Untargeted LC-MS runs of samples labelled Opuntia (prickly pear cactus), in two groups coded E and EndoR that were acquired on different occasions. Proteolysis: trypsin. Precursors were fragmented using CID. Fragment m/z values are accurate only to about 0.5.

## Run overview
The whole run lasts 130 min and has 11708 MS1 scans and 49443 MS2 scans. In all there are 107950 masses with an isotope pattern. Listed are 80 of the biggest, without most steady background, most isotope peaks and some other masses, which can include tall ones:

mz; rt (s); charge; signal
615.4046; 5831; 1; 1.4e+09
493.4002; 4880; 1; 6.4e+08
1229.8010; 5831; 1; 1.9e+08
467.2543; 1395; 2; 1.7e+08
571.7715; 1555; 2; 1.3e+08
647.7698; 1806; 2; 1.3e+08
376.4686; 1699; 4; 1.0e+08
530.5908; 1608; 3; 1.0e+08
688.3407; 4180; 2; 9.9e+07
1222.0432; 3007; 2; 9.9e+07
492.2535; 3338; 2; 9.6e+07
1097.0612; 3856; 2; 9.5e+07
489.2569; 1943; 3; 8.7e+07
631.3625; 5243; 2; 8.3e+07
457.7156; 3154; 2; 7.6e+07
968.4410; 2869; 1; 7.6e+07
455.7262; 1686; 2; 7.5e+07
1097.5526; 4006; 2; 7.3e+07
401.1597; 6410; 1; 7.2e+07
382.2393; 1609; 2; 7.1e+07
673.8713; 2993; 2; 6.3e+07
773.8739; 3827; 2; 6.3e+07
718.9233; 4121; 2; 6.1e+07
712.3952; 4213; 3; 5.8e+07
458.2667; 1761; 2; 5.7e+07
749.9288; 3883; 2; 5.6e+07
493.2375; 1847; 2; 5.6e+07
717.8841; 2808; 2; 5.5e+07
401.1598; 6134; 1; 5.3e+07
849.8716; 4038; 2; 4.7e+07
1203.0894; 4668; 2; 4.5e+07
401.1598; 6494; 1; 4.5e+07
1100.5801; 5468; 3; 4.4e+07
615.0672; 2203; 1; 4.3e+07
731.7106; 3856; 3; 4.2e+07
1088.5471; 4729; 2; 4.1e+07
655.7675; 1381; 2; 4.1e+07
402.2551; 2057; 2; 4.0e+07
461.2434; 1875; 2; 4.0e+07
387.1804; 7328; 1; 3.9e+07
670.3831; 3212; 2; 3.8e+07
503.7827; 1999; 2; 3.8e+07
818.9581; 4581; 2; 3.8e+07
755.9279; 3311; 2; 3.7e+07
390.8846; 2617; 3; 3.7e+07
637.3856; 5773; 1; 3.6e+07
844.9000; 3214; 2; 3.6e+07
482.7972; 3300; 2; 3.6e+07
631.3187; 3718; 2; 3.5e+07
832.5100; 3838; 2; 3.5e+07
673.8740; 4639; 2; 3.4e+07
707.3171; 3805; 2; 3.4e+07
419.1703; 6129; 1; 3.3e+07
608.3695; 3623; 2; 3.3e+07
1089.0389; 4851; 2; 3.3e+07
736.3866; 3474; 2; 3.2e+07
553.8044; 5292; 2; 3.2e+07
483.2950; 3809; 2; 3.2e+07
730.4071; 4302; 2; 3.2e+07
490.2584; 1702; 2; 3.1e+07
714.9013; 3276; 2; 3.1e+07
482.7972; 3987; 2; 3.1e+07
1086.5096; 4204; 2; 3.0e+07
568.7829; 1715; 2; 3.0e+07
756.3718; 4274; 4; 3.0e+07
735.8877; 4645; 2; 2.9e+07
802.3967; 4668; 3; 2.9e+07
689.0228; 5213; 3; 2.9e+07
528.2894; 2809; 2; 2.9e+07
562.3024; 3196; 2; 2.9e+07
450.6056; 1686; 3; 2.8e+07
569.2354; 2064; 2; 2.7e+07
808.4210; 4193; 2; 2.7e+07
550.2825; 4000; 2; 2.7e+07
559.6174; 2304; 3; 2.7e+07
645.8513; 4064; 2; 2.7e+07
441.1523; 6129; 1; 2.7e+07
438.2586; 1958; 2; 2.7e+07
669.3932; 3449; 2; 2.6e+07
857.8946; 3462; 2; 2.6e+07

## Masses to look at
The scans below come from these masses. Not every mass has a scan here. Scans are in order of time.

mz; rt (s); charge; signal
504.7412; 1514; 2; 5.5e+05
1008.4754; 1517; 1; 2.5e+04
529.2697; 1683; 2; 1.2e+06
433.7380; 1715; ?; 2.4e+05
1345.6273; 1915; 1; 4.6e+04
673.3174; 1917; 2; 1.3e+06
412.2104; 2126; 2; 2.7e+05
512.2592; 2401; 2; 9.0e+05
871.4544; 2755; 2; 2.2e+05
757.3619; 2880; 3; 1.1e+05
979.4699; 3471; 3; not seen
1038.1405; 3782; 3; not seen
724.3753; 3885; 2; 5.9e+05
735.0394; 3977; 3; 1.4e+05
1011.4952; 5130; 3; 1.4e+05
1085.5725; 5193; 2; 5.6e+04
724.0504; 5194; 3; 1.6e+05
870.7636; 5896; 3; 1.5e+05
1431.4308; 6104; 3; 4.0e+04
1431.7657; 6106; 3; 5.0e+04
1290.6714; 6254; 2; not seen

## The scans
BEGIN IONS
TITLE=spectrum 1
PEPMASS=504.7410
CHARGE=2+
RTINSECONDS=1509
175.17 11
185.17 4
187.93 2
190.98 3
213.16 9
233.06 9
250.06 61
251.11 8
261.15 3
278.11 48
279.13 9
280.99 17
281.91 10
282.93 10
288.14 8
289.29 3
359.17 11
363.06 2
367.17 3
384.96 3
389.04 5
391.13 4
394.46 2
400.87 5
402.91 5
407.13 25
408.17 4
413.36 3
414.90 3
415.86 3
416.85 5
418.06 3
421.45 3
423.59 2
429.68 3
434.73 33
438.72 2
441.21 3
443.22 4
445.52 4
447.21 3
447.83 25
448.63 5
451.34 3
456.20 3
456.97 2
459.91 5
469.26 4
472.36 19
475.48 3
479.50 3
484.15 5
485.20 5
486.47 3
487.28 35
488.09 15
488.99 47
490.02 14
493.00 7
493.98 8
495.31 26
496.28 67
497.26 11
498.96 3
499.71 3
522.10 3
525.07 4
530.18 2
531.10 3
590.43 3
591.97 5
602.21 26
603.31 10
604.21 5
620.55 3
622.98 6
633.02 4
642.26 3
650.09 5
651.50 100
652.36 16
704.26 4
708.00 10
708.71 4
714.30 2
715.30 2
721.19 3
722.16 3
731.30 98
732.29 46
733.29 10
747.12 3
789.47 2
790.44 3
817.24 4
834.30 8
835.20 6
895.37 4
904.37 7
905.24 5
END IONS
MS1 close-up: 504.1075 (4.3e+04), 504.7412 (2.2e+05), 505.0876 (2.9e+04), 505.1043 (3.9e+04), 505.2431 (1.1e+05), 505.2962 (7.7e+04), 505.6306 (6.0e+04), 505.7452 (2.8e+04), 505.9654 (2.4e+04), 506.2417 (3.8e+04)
Best match: NYEDQALR - firm, 99%
Ions assigned: 175.17 [y1] | 250.06 [a2] | 261.15 [b2-17] | 278.11 [b2] | 288.14 [y2] | 359.17 [y3] | 389.04 [b3-18] | 407.13 [b3] | 408.17 [b3 isotope] | 447.83 [y7^2+] | 487.28 [y4] | 488.09 [y4 isotope] | 522.10 [b4] | 602.21 [y5] | 603.31 [y5 isotope] | 704.26 [b6-17] | 714.30 [y6-17] | 721.19 [b6] | 731.30 [y6] | 732.29 [y6 isotope] | 834.30 [b7] | 835.20 [b7 isotope]

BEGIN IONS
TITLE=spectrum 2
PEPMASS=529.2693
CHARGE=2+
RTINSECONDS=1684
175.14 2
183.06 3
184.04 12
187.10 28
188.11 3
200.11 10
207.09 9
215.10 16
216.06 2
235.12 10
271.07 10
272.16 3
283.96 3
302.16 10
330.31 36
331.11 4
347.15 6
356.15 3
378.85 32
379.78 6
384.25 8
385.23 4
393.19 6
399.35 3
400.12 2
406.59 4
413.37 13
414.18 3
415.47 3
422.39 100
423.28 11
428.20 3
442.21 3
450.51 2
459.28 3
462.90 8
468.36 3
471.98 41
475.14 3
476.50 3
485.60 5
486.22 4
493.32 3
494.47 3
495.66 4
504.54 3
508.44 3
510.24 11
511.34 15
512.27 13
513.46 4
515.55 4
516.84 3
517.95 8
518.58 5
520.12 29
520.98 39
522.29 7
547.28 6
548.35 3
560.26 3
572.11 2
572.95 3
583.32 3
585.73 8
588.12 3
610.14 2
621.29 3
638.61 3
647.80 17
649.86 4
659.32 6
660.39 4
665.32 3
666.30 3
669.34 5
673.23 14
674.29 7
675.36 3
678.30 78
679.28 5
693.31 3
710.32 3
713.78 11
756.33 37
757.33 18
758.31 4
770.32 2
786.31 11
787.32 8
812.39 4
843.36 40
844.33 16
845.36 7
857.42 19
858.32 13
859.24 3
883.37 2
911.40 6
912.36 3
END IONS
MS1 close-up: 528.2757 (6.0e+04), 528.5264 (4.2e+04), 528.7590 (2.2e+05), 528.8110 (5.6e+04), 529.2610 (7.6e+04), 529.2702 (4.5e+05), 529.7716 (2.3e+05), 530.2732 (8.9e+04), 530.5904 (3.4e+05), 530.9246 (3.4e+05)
Best match: DVSPHEFVK - good, 95%
Ions assigned: 187.10 [a2] | 215.10 [b2] | 302.16 [b3] | 330.31 [y5^2+] | 378.85 [y6^2+] | 393.19 [y3] | 422.39 [y7^2+] | 471.98 [y8^2+] | 520.12 [precursor-18^2+] | 522.29 [y4] | 659.32 [y5] | 665.32 [b6] | 756.33 [y6] | 757.33 [y6 isotope] | 812.39 [b7] | 843.36 [y7] | 844.33 [y7 isotope] | 911.40 [b8] | 912.36 [b8 isotope]

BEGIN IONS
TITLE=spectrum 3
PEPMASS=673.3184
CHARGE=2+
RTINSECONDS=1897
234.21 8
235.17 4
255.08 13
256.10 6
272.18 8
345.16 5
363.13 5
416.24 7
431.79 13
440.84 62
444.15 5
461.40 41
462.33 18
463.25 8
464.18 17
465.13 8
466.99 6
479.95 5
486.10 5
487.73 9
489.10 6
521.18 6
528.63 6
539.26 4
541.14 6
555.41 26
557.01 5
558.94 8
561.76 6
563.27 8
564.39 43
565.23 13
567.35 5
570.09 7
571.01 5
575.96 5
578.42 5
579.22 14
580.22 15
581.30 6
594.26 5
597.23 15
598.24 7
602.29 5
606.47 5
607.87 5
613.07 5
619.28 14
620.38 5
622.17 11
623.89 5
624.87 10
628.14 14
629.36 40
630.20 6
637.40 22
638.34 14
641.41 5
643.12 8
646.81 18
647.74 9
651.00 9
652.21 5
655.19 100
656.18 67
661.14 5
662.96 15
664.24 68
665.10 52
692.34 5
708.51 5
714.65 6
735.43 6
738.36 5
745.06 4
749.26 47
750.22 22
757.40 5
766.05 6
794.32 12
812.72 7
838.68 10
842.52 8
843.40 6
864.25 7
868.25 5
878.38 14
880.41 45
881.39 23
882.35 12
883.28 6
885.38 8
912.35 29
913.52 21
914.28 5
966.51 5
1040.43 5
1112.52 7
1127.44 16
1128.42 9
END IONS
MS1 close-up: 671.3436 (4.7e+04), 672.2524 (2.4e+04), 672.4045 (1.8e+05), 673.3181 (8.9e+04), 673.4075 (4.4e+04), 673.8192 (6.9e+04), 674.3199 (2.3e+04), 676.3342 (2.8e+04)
Best match: AFSQYGEVTESK - firm, 99%
Ions assigned: 234.21 [y2] | 345.16 [y3-18] | 363.13 [y3] | 464.18 [y4] | 563.27 [y5] | 564.39 [y10^2+] | 579.22 [b5-18] | 580.22 [b5-17] | 581.30 [b5-17 isotope] | 597.23 [b5] | 598.24 [b5 isotope] | 664.24 [precursor-18^2+] | 692.34 [y6] | 749.26 [y7] | 750.22 [y7 isotope] | 864.25 [b8-18] | 882.35 [b8] | 883.28 [b8 isotope] | 912.35 [y8] | 913.52 [y8 isotope] | 1040.43 [y9] | 1112.52 [b10] | 1127.44 [y10] | 1128.42 [y10 isotope]

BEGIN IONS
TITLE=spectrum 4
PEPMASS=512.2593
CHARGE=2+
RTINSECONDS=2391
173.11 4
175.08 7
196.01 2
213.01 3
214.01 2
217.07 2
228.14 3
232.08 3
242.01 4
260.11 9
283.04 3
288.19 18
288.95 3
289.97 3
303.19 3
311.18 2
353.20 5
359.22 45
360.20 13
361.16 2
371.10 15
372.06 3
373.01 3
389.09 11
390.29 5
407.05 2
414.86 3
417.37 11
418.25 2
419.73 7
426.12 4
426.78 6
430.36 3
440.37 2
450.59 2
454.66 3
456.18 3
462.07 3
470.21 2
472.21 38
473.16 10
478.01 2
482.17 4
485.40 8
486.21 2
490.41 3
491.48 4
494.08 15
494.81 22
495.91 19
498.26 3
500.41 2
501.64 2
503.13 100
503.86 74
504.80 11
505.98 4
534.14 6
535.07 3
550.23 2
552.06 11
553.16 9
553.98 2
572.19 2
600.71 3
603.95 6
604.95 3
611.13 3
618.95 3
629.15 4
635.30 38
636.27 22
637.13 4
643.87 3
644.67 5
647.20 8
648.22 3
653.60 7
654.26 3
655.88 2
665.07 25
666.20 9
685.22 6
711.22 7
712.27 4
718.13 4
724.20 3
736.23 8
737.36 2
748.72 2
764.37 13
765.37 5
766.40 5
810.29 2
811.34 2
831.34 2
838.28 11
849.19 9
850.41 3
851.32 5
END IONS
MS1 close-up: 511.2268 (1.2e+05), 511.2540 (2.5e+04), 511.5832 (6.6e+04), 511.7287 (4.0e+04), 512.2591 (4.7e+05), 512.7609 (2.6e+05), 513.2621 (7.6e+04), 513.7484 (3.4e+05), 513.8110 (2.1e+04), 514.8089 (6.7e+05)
Best match: DGSEYIALR - firm, 99%
Ions assigned: 173.11 [b2] | 175.08 [y1] | 232.08 [a3] | 242.01 [b3-18] | 260.11 [b3] | 288.19 [y2] | 359.22 [y3] | 360.20 [y3 isotope] | 371.10 [b4-18] | 372.06 [b4-18 isotope] | 389.09 [b4] | 417.37 [y7-18^2+] | 472.21 [y4] | 473.16 [y4 isotope] | 503.13 [precursor-18^2+] | 534.14 [b5-18] | 535.07 [b5-18 isotope] | 552.06 [b5] | 635.30 [y5] | 647.20 [b6-18] | 648.22 [b6-18 isotope] | 665.07 [b6] | 666.20 [b6 isotope] | 736.23 [b7] | 737.36 [b7 isotope] | 764.37 [y6] | 765.37 [y6 isotope] | 831.34 [b8-18] | 849.19 [b8] | 851.32 [y7]

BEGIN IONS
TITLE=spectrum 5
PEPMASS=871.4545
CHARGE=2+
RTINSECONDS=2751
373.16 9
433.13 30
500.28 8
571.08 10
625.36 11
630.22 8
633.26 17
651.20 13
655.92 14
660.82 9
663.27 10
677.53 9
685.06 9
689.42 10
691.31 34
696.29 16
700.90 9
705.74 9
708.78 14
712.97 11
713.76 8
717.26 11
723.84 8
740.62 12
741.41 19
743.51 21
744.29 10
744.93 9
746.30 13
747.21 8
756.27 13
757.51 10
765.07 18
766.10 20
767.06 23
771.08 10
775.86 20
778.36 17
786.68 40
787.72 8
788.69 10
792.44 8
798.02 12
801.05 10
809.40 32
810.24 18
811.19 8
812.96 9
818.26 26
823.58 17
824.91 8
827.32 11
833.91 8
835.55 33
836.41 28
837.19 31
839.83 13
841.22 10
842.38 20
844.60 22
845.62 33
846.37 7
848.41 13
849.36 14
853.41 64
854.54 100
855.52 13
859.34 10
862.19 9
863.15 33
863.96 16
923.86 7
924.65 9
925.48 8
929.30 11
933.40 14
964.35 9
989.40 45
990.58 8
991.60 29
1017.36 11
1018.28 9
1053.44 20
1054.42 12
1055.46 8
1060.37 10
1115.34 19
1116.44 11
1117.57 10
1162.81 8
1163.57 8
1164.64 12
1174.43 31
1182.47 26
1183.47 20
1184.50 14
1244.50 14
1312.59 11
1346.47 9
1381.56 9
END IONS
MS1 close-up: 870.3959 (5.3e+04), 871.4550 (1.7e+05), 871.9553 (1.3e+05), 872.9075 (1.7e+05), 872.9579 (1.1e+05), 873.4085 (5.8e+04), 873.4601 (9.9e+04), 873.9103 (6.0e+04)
Best match: AVFNKEEDIATYTIK - firm, 99%
Ions assigned: 625.36 [y5] | 655.92 [y11^2+] | 689.42 [b6] | 691.31 [b12^2+] | 696.29 [y6] | 712.97 [y12^2+] | 786.68 [y13^2+] | 792.44 [y7-17] | 809.40 [y7] | 810.24 [y7 isotope] | 818.26 [b7] | 933.40 [b8] | 1053.44 [y9] | 1054.42 [y9 isotope] | 1182.47 [y10] | 1183.47 [y10 isotope] | 1381.56 [b12]

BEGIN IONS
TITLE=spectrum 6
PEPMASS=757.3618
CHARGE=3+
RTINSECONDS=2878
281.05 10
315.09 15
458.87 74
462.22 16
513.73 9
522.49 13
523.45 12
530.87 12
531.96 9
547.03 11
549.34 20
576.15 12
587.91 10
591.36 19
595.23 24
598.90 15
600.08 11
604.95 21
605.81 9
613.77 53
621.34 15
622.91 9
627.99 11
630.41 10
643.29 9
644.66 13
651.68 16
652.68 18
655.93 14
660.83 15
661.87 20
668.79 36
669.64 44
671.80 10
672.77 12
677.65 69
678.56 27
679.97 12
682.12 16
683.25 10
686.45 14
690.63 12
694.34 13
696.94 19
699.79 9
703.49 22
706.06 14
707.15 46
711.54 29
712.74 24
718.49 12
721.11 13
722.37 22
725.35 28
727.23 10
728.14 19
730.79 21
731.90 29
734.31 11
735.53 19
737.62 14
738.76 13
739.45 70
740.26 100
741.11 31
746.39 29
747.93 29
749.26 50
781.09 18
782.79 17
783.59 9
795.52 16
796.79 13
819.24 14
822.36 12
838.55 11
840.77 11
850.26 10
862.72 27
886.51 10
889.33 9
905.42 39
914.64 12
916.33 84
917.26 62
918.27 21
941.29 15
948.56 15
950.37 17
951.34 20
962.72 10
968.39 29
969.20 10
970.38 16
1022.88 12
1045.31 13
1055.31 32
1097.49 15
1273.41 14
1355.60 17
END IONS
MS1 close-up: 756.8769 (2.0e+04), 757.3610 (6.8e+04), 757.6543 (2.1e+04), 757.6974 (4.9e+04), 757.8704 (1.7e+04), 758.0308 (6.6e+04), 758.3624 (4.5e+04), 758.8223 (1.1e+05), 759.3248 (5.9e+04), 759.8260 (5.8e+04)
Best match: AHAESVNLQFEQPLDEDTAR - firm, 99%
Ions assigned: 458.87 [y8^2+] | 462.22 [y4] | 549.34 [b10^2+] | 591.36 [y5] | 595.23 [b6] | 613.77 [b11^2+] | 660.83 [y11^2+] | 668.79 [b12-18^2+] | 677.65 [b12^2+] | 819.24 [y7] | 822.36 [b8] | 838.55 [y14^2+] | 905.42 [b16^2+] | 916.33 [y8] | 917.26 [y8 isotope] | 950.37 [b9] | 962.72 [b17^2+] | 1097.49 [b10]

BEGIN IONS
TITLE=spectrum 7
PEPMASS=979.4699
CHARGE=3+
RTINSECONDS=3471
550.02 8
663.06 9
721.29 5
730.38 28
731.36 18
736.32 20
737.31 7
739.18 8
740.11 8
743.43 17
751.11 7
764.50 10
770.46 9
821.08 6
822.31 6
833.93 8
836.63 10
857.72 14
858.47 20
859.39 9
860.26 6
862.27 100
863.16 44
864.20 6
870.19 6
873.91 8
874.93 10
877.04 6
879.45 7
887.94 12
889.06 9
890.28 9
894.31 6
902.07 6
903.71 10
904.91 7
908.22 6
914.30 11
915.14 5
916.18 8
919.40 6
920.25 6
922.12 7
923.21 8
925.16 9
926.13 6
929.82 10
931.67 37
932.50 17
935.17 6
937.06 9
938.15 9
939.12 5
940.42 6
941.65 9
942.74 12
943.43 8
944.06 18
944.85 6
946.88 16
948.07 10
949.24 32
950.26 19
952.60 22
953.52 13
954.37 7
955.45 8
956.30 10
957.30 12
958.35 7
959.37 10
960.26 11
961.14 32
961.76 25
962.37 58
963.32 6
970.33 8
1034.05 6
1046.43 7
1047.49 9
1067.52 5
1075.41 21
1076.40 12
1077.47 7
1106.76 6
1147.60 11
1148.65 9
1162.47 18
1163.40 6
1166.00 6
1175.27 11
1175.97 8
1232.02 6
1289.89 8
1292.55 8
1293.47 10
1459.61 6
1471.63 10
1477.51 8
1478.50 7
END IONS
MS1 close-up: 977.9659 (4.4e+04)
Best match: SSNADLPPHQEIGMPSLSPTMSEGNIAR - tentative, 55%
Ions assigned: 730.38 [y14^2+ or b14-18^2+] | 887.94 [b17^2+] | 919.40 [b9] | 931.67 [b18^2+] | 1047.49 [b10] | 1075.41 [y10] | 1076.40 [y10 isotope] | 1162.47 [y11] | 1163.40 [y11 isotope] | 1175.27 [y22^2+] | 1477.51 [b14] | 1478.50 [b14 isotope]

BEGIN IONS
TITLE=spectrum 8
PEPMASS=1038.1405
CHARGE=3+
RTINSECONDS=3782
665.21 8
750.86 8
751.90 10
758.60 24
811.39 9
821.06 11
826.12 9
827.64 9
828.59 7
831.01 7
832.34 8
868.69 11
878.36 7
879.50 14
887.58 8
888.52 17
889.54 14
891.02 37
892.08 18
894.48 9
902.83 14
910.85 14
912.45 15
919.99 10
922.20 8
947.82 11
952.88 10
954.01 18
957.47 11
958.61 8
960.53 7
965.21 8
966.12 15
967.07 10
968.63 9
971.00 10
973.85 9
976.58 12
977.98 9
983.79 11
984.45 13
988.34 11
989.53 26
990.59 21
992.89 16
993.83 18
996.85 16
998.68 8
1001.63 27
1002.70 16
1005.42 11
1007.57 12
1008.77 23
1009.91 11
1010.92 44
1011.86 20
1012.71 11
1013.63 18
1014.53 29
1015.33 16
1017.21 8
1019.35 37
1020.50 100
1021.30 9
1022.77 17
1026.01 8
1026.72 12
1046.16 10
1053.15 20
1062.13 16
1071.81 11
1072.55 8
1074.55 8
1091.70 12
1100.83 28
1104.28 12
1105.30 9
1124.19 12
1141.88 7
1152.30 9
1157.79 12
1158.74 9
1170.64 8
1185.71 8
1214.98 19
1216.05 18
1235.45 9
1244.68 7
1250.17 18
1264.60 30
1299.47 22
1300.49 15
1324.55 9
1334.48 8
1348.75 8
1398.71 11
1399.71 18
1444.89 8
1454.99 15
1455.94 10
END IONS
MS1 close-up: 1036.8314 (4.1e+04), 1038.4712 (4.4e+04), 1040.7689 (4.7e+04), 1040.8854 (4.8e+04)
Best match: NSLAQAVVEGTGDHC[+57.0215]C[+57.0215]EYMTGGC[+57.0215]VVVLGK picked at isotope +1 - firm, 98%
Ions assigned: 888.52 [y9] | 894.48 [b9-18] | 912.45 [b9] | 989.53 [y10] | 992.89 [y17^2+] | 1062.13 [b19^2+] | 1348.75 [b25^2+]

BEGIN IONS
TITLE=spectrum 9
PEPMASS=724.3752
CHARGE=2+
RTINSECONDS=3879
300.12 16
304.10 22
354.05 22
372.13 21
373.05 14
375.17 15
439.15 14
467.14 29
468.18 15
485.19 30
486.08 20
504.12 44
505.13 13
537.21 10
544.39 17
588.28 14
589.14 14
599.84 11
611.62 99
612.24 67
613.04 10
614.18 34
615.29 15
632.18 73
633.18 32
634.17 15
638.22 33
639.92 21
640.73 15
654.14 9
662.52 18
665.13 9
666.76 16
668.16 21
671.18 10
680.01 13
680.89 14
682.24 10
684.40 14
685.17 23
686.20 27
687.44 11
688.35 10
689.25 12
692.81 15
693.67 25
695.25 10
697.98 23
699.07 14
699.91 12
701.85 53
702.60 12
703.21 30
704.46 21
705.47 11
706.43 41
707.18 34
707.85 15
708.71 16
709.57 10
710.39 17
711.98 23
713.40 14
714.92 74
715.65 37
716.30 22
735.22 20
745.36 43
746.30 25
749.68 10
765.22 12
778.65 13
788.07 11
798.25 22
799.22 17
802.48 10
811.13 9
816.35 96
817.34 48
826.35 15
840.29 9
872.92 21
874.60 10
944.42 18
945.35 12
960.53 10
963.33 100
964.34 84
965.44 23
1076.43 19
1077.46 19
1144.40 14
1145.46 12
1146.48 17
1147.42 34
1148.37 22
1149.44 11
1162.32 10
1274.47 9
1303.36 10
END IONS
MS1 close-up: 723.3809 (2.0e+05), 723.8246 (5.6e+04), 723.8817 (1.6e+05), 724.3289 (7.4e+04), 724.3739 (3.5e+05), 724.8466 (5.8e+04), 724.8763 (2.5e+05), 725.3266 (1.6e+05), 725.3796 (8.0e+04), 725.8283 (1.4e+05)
Best match: EELIFALQEAER - firm, 99%
Ions assigned: 304.10 [y2] | 354.05 [b3-18] | 372.13 [b3] | 375.17 [y3] | 467.14 [b4-18] | 485.19 [b4] | 504.12 [y4] | 505.13 [y4 isotope] | 614.18 [b5-18] | 615.29 [b5-18 isotope] | 632.18 [y5 or b5] | 703.21 [b6] | 714.92 [precursor-18^2+] | 745.36 [y6] | 746.30 [y6 isotope] | 816.35 [y7] | 817.34 [y7 isotope] | 944.42 [b8] | 963.33 [y8] | 1076.43 [y9] | 1144.40 [b10] | 1145.46 [b10 isotope]

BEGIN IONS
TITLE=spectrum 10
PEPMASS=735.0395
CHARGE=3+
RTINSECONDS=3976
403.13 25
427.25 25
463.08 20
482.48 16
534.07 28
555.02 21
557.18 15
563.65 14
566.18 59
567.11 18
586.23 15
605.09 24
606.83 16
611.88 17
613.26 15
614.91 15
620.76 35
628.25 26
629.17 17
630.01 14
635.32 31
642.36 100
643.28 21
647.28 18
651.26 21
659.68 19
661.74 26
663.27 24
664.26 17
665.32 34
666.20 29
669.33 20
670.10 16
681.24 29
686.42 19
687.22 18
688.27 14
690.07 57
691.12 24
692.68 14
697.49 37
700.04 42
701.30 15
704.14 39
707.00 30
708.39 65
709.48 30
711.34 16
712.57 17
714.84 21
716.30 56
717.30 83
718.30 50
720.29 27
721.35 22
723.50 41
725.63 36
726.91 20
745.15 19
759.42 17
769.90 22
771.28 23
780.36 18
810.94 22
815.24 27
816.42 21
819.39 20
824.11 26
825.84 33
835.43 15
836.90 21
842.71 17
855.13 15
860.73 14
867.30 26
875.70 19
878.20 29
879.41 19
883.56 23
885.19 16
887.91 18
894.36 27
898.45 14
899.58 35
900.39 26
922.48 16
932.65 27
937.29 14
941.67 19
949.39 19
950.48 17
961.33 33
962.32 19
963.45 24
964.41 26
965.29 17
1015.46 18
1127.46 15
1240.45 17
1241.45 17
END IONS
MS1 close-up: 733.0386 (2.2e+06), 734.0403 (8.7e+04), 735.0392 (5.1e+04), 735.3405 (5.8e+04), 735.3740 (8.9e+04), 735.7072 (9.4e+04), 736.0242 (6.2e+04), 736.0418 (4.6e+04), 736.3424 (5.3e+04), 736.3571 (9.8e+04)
Best match: DKISISFGDLYGNQVYVER - firm, 99%
Ions assigned: 403.13 [y3] | 482.48 [b9^2+] | 557.18 [b5] | 566.18 [y4] | 567.11 [y4 isotope] | 620.76 [y10^2+ or b11^2+] | 665.32 [y5] | 707.00 [y12^2+] | 769.90 [b14^2+] | 780.36 [y13^2+] | 819.39 [b15^2+] | 824.11 [y14^2+] | 963.45 [b9] | 964.41 [y8] | 965.29 [y8 isotope] | 1127.46 [y9]

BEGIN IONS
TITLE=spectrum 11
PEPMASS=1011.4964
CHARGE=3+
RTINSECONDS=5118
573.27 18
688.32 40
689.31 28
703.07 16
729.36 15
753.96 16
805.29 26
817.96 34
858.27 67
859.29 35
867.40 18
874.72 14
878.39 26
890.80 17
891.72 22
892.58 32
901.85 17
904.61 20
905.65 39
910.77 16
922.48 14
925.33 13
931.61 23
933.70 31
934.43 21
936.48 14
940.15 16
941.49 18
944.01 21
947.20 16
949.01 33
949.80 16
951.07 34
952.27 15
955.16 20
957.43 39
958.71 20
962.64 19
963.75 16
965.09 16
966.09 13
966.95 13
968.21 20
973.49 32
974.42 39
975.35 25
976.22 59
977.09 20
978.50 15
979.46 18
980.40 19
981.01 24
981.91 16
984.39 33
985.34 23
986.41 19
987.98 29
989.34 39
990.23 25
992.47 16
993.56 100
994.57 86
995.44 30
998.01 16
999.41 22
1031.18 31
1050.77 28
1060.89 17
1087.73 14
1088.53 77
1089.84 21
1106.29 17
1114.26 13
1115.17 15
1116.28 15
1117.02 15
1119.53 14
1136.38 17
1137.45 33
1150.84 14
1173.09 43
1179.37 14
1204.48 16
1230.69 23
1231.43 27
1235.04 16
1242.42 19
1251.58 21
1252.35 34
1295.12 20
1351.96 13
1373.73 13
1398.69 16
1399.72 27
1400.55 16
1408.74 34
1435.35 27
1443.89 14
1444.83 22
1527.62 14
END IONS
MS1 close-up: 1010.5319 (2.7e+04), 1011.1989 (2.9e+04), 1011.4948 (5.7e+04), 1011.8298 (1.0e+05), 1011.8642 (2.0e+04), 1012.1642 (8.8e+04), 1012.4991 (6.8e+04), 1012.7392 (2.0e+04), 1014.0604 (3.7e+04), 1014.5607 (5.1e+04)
Best match: GFDPFGLAKPAEYLQFDYDGLDQNLAK - firm, 99%
Ions assigned: 573.27 [y5] | 688.32 [y6] | 753.96 [b14^2+] | 805.29 [b8] | 817.96 [b15^2+] | 858.27 [y8] | 859.29 [y8 isotope] | 891.72 [b16^2+] | 901.85 [y15^2+] | 949.01 [b17^2+] | 973.49 [y9] | 1050.77 [y18^2+] | 1119.53 [y10-17] | 1136.38 [y10] | 1173.09 [b21^2+] | 1230.69 [b12 or b22^2+] | 1235.04 [y22^2+] | 1251.58 [y11] | 1398.69 [y12] | 1443.89 [b26^2+]

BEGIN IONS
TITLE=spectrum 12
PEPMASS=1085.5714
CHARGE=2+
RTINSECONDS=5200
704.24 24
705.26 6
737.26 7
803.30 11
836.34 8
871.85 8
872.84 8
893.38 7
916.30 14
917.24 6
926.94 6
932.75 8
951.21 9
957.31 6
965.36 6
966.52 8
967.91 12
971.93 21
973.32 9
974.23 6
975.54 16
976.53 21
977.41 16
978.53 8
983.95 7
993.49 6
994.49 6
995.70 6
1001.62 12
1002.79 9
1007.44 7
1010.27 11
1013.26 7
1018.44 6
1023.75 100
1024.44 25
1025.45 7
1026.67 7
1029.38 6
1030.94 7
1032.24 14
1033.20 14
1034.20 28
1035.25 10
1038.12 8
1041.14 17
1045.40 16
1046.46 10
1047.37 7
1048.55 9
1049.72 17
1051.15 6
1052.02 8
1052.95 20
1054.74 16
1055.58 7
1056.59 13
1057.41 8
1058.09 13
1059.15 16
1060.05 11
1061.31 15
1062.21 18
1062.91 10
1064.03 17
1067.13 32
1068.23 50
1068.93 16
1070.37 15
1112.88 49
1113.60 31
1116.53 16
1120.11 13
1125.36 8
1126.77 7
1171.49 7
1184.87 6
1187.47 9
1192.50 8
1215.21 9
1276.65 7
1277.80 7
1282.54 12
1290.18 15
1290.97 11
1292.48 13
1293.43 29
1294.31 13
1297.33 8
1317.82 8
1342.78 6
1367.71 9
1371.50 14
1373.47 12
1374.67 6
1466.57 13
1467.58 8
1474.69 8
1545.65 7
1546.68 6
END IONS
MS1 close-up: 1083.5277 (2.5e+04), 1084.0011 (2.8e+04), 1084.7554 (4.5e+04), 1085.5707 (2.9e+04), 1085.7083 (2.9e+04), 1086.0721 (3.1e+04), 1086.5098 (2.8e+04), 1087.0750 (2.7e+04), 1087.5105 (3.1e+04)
Best match: GQAAIALATGEAAEIVSEELAR - good, 90%
Ions assigned: 704.24 [y6] | 705.26 [y6 isotope] | 803.30 [y7] | 836.34 [b10-18] | 916.30 [y8] | 917.24 [y8 isotope] | 965.36 [b11-18] | 1045.40 [y9] | 1046.46 [y9 isotope] | 1116.53 [y10] | 1187.47 [y11] | 1367.71 [b15] | 1373.47 [y13] | 1466.57 [b16] | 1467.58 [b16 isotope] | 1474.69 [y14] | 1545.65 [y15] | 1546.68 [y15 isotope]

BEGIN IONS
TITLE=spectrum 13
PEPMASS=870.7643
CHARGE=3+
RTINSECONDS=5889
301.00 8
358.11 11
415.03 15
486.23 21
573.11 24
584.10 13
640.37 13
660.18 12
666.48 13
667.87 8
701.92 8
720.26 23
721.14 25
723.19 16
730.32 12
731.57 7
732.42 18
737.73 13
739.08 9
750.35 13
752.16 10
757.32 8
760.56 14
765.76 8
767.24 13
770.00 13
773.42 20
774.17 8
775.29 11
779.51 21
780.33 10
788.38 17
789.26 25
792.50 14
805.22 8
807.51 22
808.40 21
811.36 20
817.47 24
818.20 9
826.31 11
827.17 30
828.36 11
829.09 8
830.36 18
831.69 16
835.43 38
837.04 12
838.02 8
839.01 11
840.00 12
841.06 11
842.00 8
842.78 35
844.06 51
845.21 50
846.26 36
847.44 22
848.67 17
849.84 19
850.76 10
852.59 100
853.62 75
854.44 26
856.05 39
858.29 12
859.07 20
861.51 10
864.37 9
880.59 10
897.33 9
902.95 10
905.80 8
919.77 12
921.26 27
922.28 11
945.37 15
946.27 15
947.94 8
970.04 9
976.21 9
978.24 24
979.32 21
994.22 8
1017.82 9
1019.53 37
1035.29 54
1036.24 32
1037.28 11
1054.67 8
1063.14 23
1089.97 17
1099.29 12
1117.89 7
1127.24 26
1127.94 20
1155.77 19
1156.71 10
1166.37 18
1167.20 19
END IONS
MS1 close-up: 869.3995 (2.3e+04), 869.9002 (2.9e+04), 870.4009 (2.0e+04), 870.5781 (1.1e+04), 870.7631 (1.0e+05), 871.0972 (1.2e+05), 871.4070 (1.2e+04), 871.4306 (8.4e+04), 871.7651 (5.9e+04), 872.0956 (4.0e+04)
Best match: DKDAMVLSVLQMLMGGGGSFSAGGPGK - firm, 99%
Ions assigned: 301.00 [y3] | 358.11 [y4] | 415.03 [y5] | 486.23 [y6] | 573.11 [y7] | 640.37 [y15^2+] | 660.18 [b6] | 720.26 [y8] | 788.38 [b14^2+] | 789.26 [y9-18] | 826.31 [y18^2+] | 921.26 [y11] | 922.28 [y11 isotope] | 978.24 [y12] | 1019.53 [b20^2+] | 1035.29 [y13] | 1036.24 [y13 isotope] | 1063.14 [b21^2+] | 1166.37 [y14]

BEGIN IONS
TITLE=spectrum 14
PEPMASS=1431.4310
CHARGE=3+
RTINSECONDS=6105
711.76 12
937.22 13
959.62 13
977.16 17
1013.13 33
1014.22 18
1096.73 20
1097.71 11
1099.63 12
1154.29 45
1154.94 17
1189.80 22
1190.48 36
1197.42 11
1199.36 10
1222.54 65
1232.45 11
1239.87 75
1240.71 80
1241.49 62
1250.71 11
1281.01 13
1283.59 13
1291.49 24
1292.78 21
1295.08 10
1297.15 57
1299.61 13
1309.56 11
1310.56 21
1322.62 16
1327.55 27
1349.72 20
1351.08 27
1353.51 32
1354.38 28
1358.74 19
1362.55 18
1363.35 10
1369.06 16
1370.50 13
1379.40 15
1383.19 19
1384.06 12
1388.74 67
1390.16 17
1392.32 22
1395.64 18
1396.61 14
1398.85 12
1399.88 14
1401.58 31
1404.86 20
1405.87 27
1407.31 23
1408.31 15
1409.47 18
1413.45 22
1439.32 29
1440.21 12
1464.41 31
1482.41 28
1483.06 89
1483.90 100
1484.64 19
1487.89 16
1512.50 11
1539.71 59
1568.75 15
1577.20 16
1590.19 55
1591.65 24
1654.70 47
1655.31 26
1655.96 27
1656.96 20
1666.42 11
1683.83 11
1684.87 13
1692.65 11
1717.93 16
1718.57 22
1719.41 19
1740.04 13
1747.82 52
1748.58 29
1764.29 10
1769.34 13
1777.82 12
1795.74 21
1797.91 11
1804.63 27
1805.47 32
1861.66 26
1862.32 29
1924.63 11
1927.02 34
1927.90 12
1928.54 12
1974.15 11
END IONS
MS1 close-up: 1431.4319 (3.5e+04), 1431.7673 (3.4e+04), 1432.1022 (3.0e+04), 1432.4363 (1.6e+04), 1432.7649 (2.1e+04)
Best match: VLDLENNWETISTAIITANQLTGQLNRPLLLVNADGTNR picked at isotope +1 - good, 85%
Ions assigned: 959.62 [y9] | 1154.29 [y21^2+] | 1189.80 [y22^2+] | 1297.15 [y24^2+] | 1309.56 [b11-18] | 1327.55 [b11] | 1353.51 [y25^2+] | 1370.50 [b25^2+] | 1388.74 [y26^2+] | 1439.32 [y27^2+] | 1483.06 [y28^2+] | 1539.71 [y29^2+] | 1568.75 [b14-18] | 1590.19 [y30^2+] | 1654.70 [y31^2+] | 1747.82 [y32^2+] | 1804.63 [y33^2+] | 1861.66 [y34^2+]

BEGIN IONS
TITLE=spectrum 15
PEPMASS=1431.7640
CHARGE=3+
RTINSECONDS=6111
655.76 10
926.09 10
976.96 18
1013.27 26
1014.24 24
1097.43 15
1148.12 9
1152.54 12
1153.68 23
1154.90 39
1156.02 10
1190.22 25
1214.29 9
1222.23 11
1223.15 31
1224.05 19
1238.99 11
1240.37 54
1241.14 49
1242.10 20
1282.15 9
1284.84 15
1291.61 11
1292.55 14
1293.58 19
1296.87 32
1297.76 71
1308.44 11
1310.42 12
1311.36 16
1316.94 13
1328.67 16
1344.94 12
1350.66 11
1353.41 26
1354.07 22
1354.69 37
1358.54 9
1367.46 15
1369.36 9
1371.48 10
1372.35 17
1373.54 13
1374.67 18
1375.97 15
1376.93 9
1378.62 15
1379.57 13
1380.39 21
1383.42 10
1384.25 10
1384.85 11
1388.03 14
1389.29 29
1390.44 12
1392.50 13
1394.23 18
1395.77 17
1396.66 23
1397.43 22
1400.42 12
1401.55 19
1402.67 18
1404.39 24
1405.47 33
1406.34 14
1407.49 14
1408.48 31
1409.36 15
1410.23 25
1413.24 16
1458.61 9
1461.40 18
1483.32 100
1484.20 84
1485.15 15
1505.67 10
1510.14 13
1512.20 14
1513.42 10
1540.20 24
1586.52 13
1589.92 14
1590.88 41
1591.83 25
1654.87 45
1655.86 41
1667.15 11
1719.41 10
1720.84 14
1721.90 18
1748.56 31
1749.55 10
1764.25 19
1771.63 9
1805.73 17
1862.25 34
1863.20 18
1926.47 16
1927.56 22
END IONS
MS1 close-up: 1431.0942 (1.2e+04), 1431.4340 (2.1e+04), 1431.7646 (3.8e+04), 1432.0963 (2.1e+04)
Best match: VLDLENNWETISTAIITAN[+0.9840]QLTGQLNRPLLLVNADGTNR picked at isotope +1 - speculative, 15%; else VLDLENNWETISTAIITANQLTGQLNRPLLLVN[+0.9840]ADGTNR picked at isotope +1 - speculative, 15%; else VLDLENNWETISTAIITANQLTGQLN[+0.9840]RPLLLVNADGTNR picked at isotope +1 - speculative, 10%; else VLDLENNWETISTAIITANQLTGQLNRPLLLVNADGTN[+0.9840]R picked at isotope +1 - speculative, 5%
Ions assigned under the best match: 1097.43 [y20^2+] | 1154.90 [y21^2+] | 1190.22 [y22^2+] | 1240.37 [y23^2+] | 1296.87 [y24^2+] | 1354.07 [y25^2+] | 1389.29 [y26^2+] | 1396.66 [b12-18] | 1483.32 [y28^2+] | 1540.20 [y29^2+] | 1654.87 [y31^2+] | 1862.25 [y34^2+] | 1926.47 [y35^2+]

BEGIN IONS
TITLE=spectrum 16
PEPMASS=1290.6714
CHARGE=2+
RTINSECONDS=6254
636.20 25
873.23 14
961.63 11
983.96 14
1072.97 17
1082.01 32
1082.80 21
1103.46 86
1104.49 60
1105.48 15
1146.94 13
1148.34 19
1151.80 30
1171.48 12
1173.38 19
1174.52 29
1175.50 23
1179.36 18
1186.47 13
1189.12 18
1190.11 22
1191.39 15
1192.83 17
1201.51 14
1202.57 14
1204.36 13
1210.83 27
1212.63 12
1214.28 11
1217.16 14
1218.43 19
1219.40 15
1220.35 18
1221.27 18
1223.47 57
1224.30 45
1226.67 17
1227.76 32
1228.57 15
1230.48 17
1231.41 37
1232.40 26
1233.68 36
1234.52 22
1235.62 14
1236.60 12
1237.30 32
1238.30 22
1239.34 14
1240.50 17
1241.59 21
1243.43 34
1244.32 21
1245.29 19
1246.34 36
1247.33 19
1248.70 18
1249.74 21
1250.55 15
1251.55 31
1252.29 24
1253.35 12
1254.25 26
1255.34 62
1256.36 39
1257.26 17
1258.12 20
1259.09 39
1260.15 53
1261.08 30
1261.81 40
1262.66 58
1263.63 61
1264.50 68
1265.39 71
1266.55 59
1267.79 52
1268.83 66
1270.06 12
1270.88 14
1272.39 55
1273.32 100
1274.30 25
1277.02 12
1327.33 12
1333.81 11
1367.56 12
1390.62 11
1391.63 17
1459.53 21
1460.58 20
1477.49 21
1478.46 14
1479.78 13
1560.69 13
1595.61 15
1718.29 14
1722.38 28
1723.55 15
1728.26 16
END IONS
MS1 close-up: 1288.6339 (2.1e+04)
Best match: VTYVEDIAEGLESAPSALVGLFSGR - good, 90%
Ions assigned: 636.20 [y6] | 1103.46 [y11] | 1104.49 [y11 isotope] | 1174.52 [y12] | 1175.50 [y12 isotope] | 1261.81 [y13] | 1390.62 [y14] | 1560.69 [y16]

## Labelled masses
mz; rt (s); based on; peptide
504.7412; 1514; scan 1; NYEDQALR
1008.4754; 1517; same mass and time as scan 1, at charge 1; NYEDQALR
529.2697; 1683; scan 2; DVSPHEFVK
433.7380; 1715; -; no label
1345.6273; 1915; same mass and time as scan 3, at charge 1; AFSQYGEVTESK
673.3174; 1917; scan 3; AFSQYGEVTESK
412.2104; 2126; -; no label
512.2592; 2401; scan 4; DGSEYIALR
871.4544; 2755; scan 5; AVFNKEEDIATYTIK
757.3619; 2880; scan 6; AHAESVNLQFEQPLDEDTAR
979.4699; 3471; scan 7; SSNADLPPHQEIGMPSLSPTMSEGNIAR (uncertain)
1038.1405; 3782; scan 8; NSLAQAVVEGTGDHC[+57.0215]C[+57.0215]EYMTGGC[+57.0215]VVVLGK picked at isotope +1
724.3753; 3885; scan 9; EELIFALQEAER
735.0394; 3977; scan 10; DKISISFGDLYGNQVYVER
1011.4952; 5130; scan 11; GFDPFGLAKPAEYLQFDYDGLDQNLAK
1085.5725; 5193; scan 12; GQAAIALATGEAAEIVSEELAR
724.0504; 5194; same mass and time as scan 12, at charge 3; GQAAIALATGEAAEIVSEELAR
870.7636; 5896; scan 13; DKDAMVLSVLQMLMGGGGSFSAGGPGK
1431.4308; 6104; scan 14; VLDLENNWETISTAIITANQLTGQLNRPLLLVNADGTNR picked at isotope +1
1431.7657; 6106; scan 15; VLDLENNWETISTAIITAN[+0.9840]QLTGQLNRPLLLVNADGTNR picked at isotope +1 (only a guess)
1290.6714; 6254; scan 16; VTYVEDIAEGLESAPSALVGLFSGR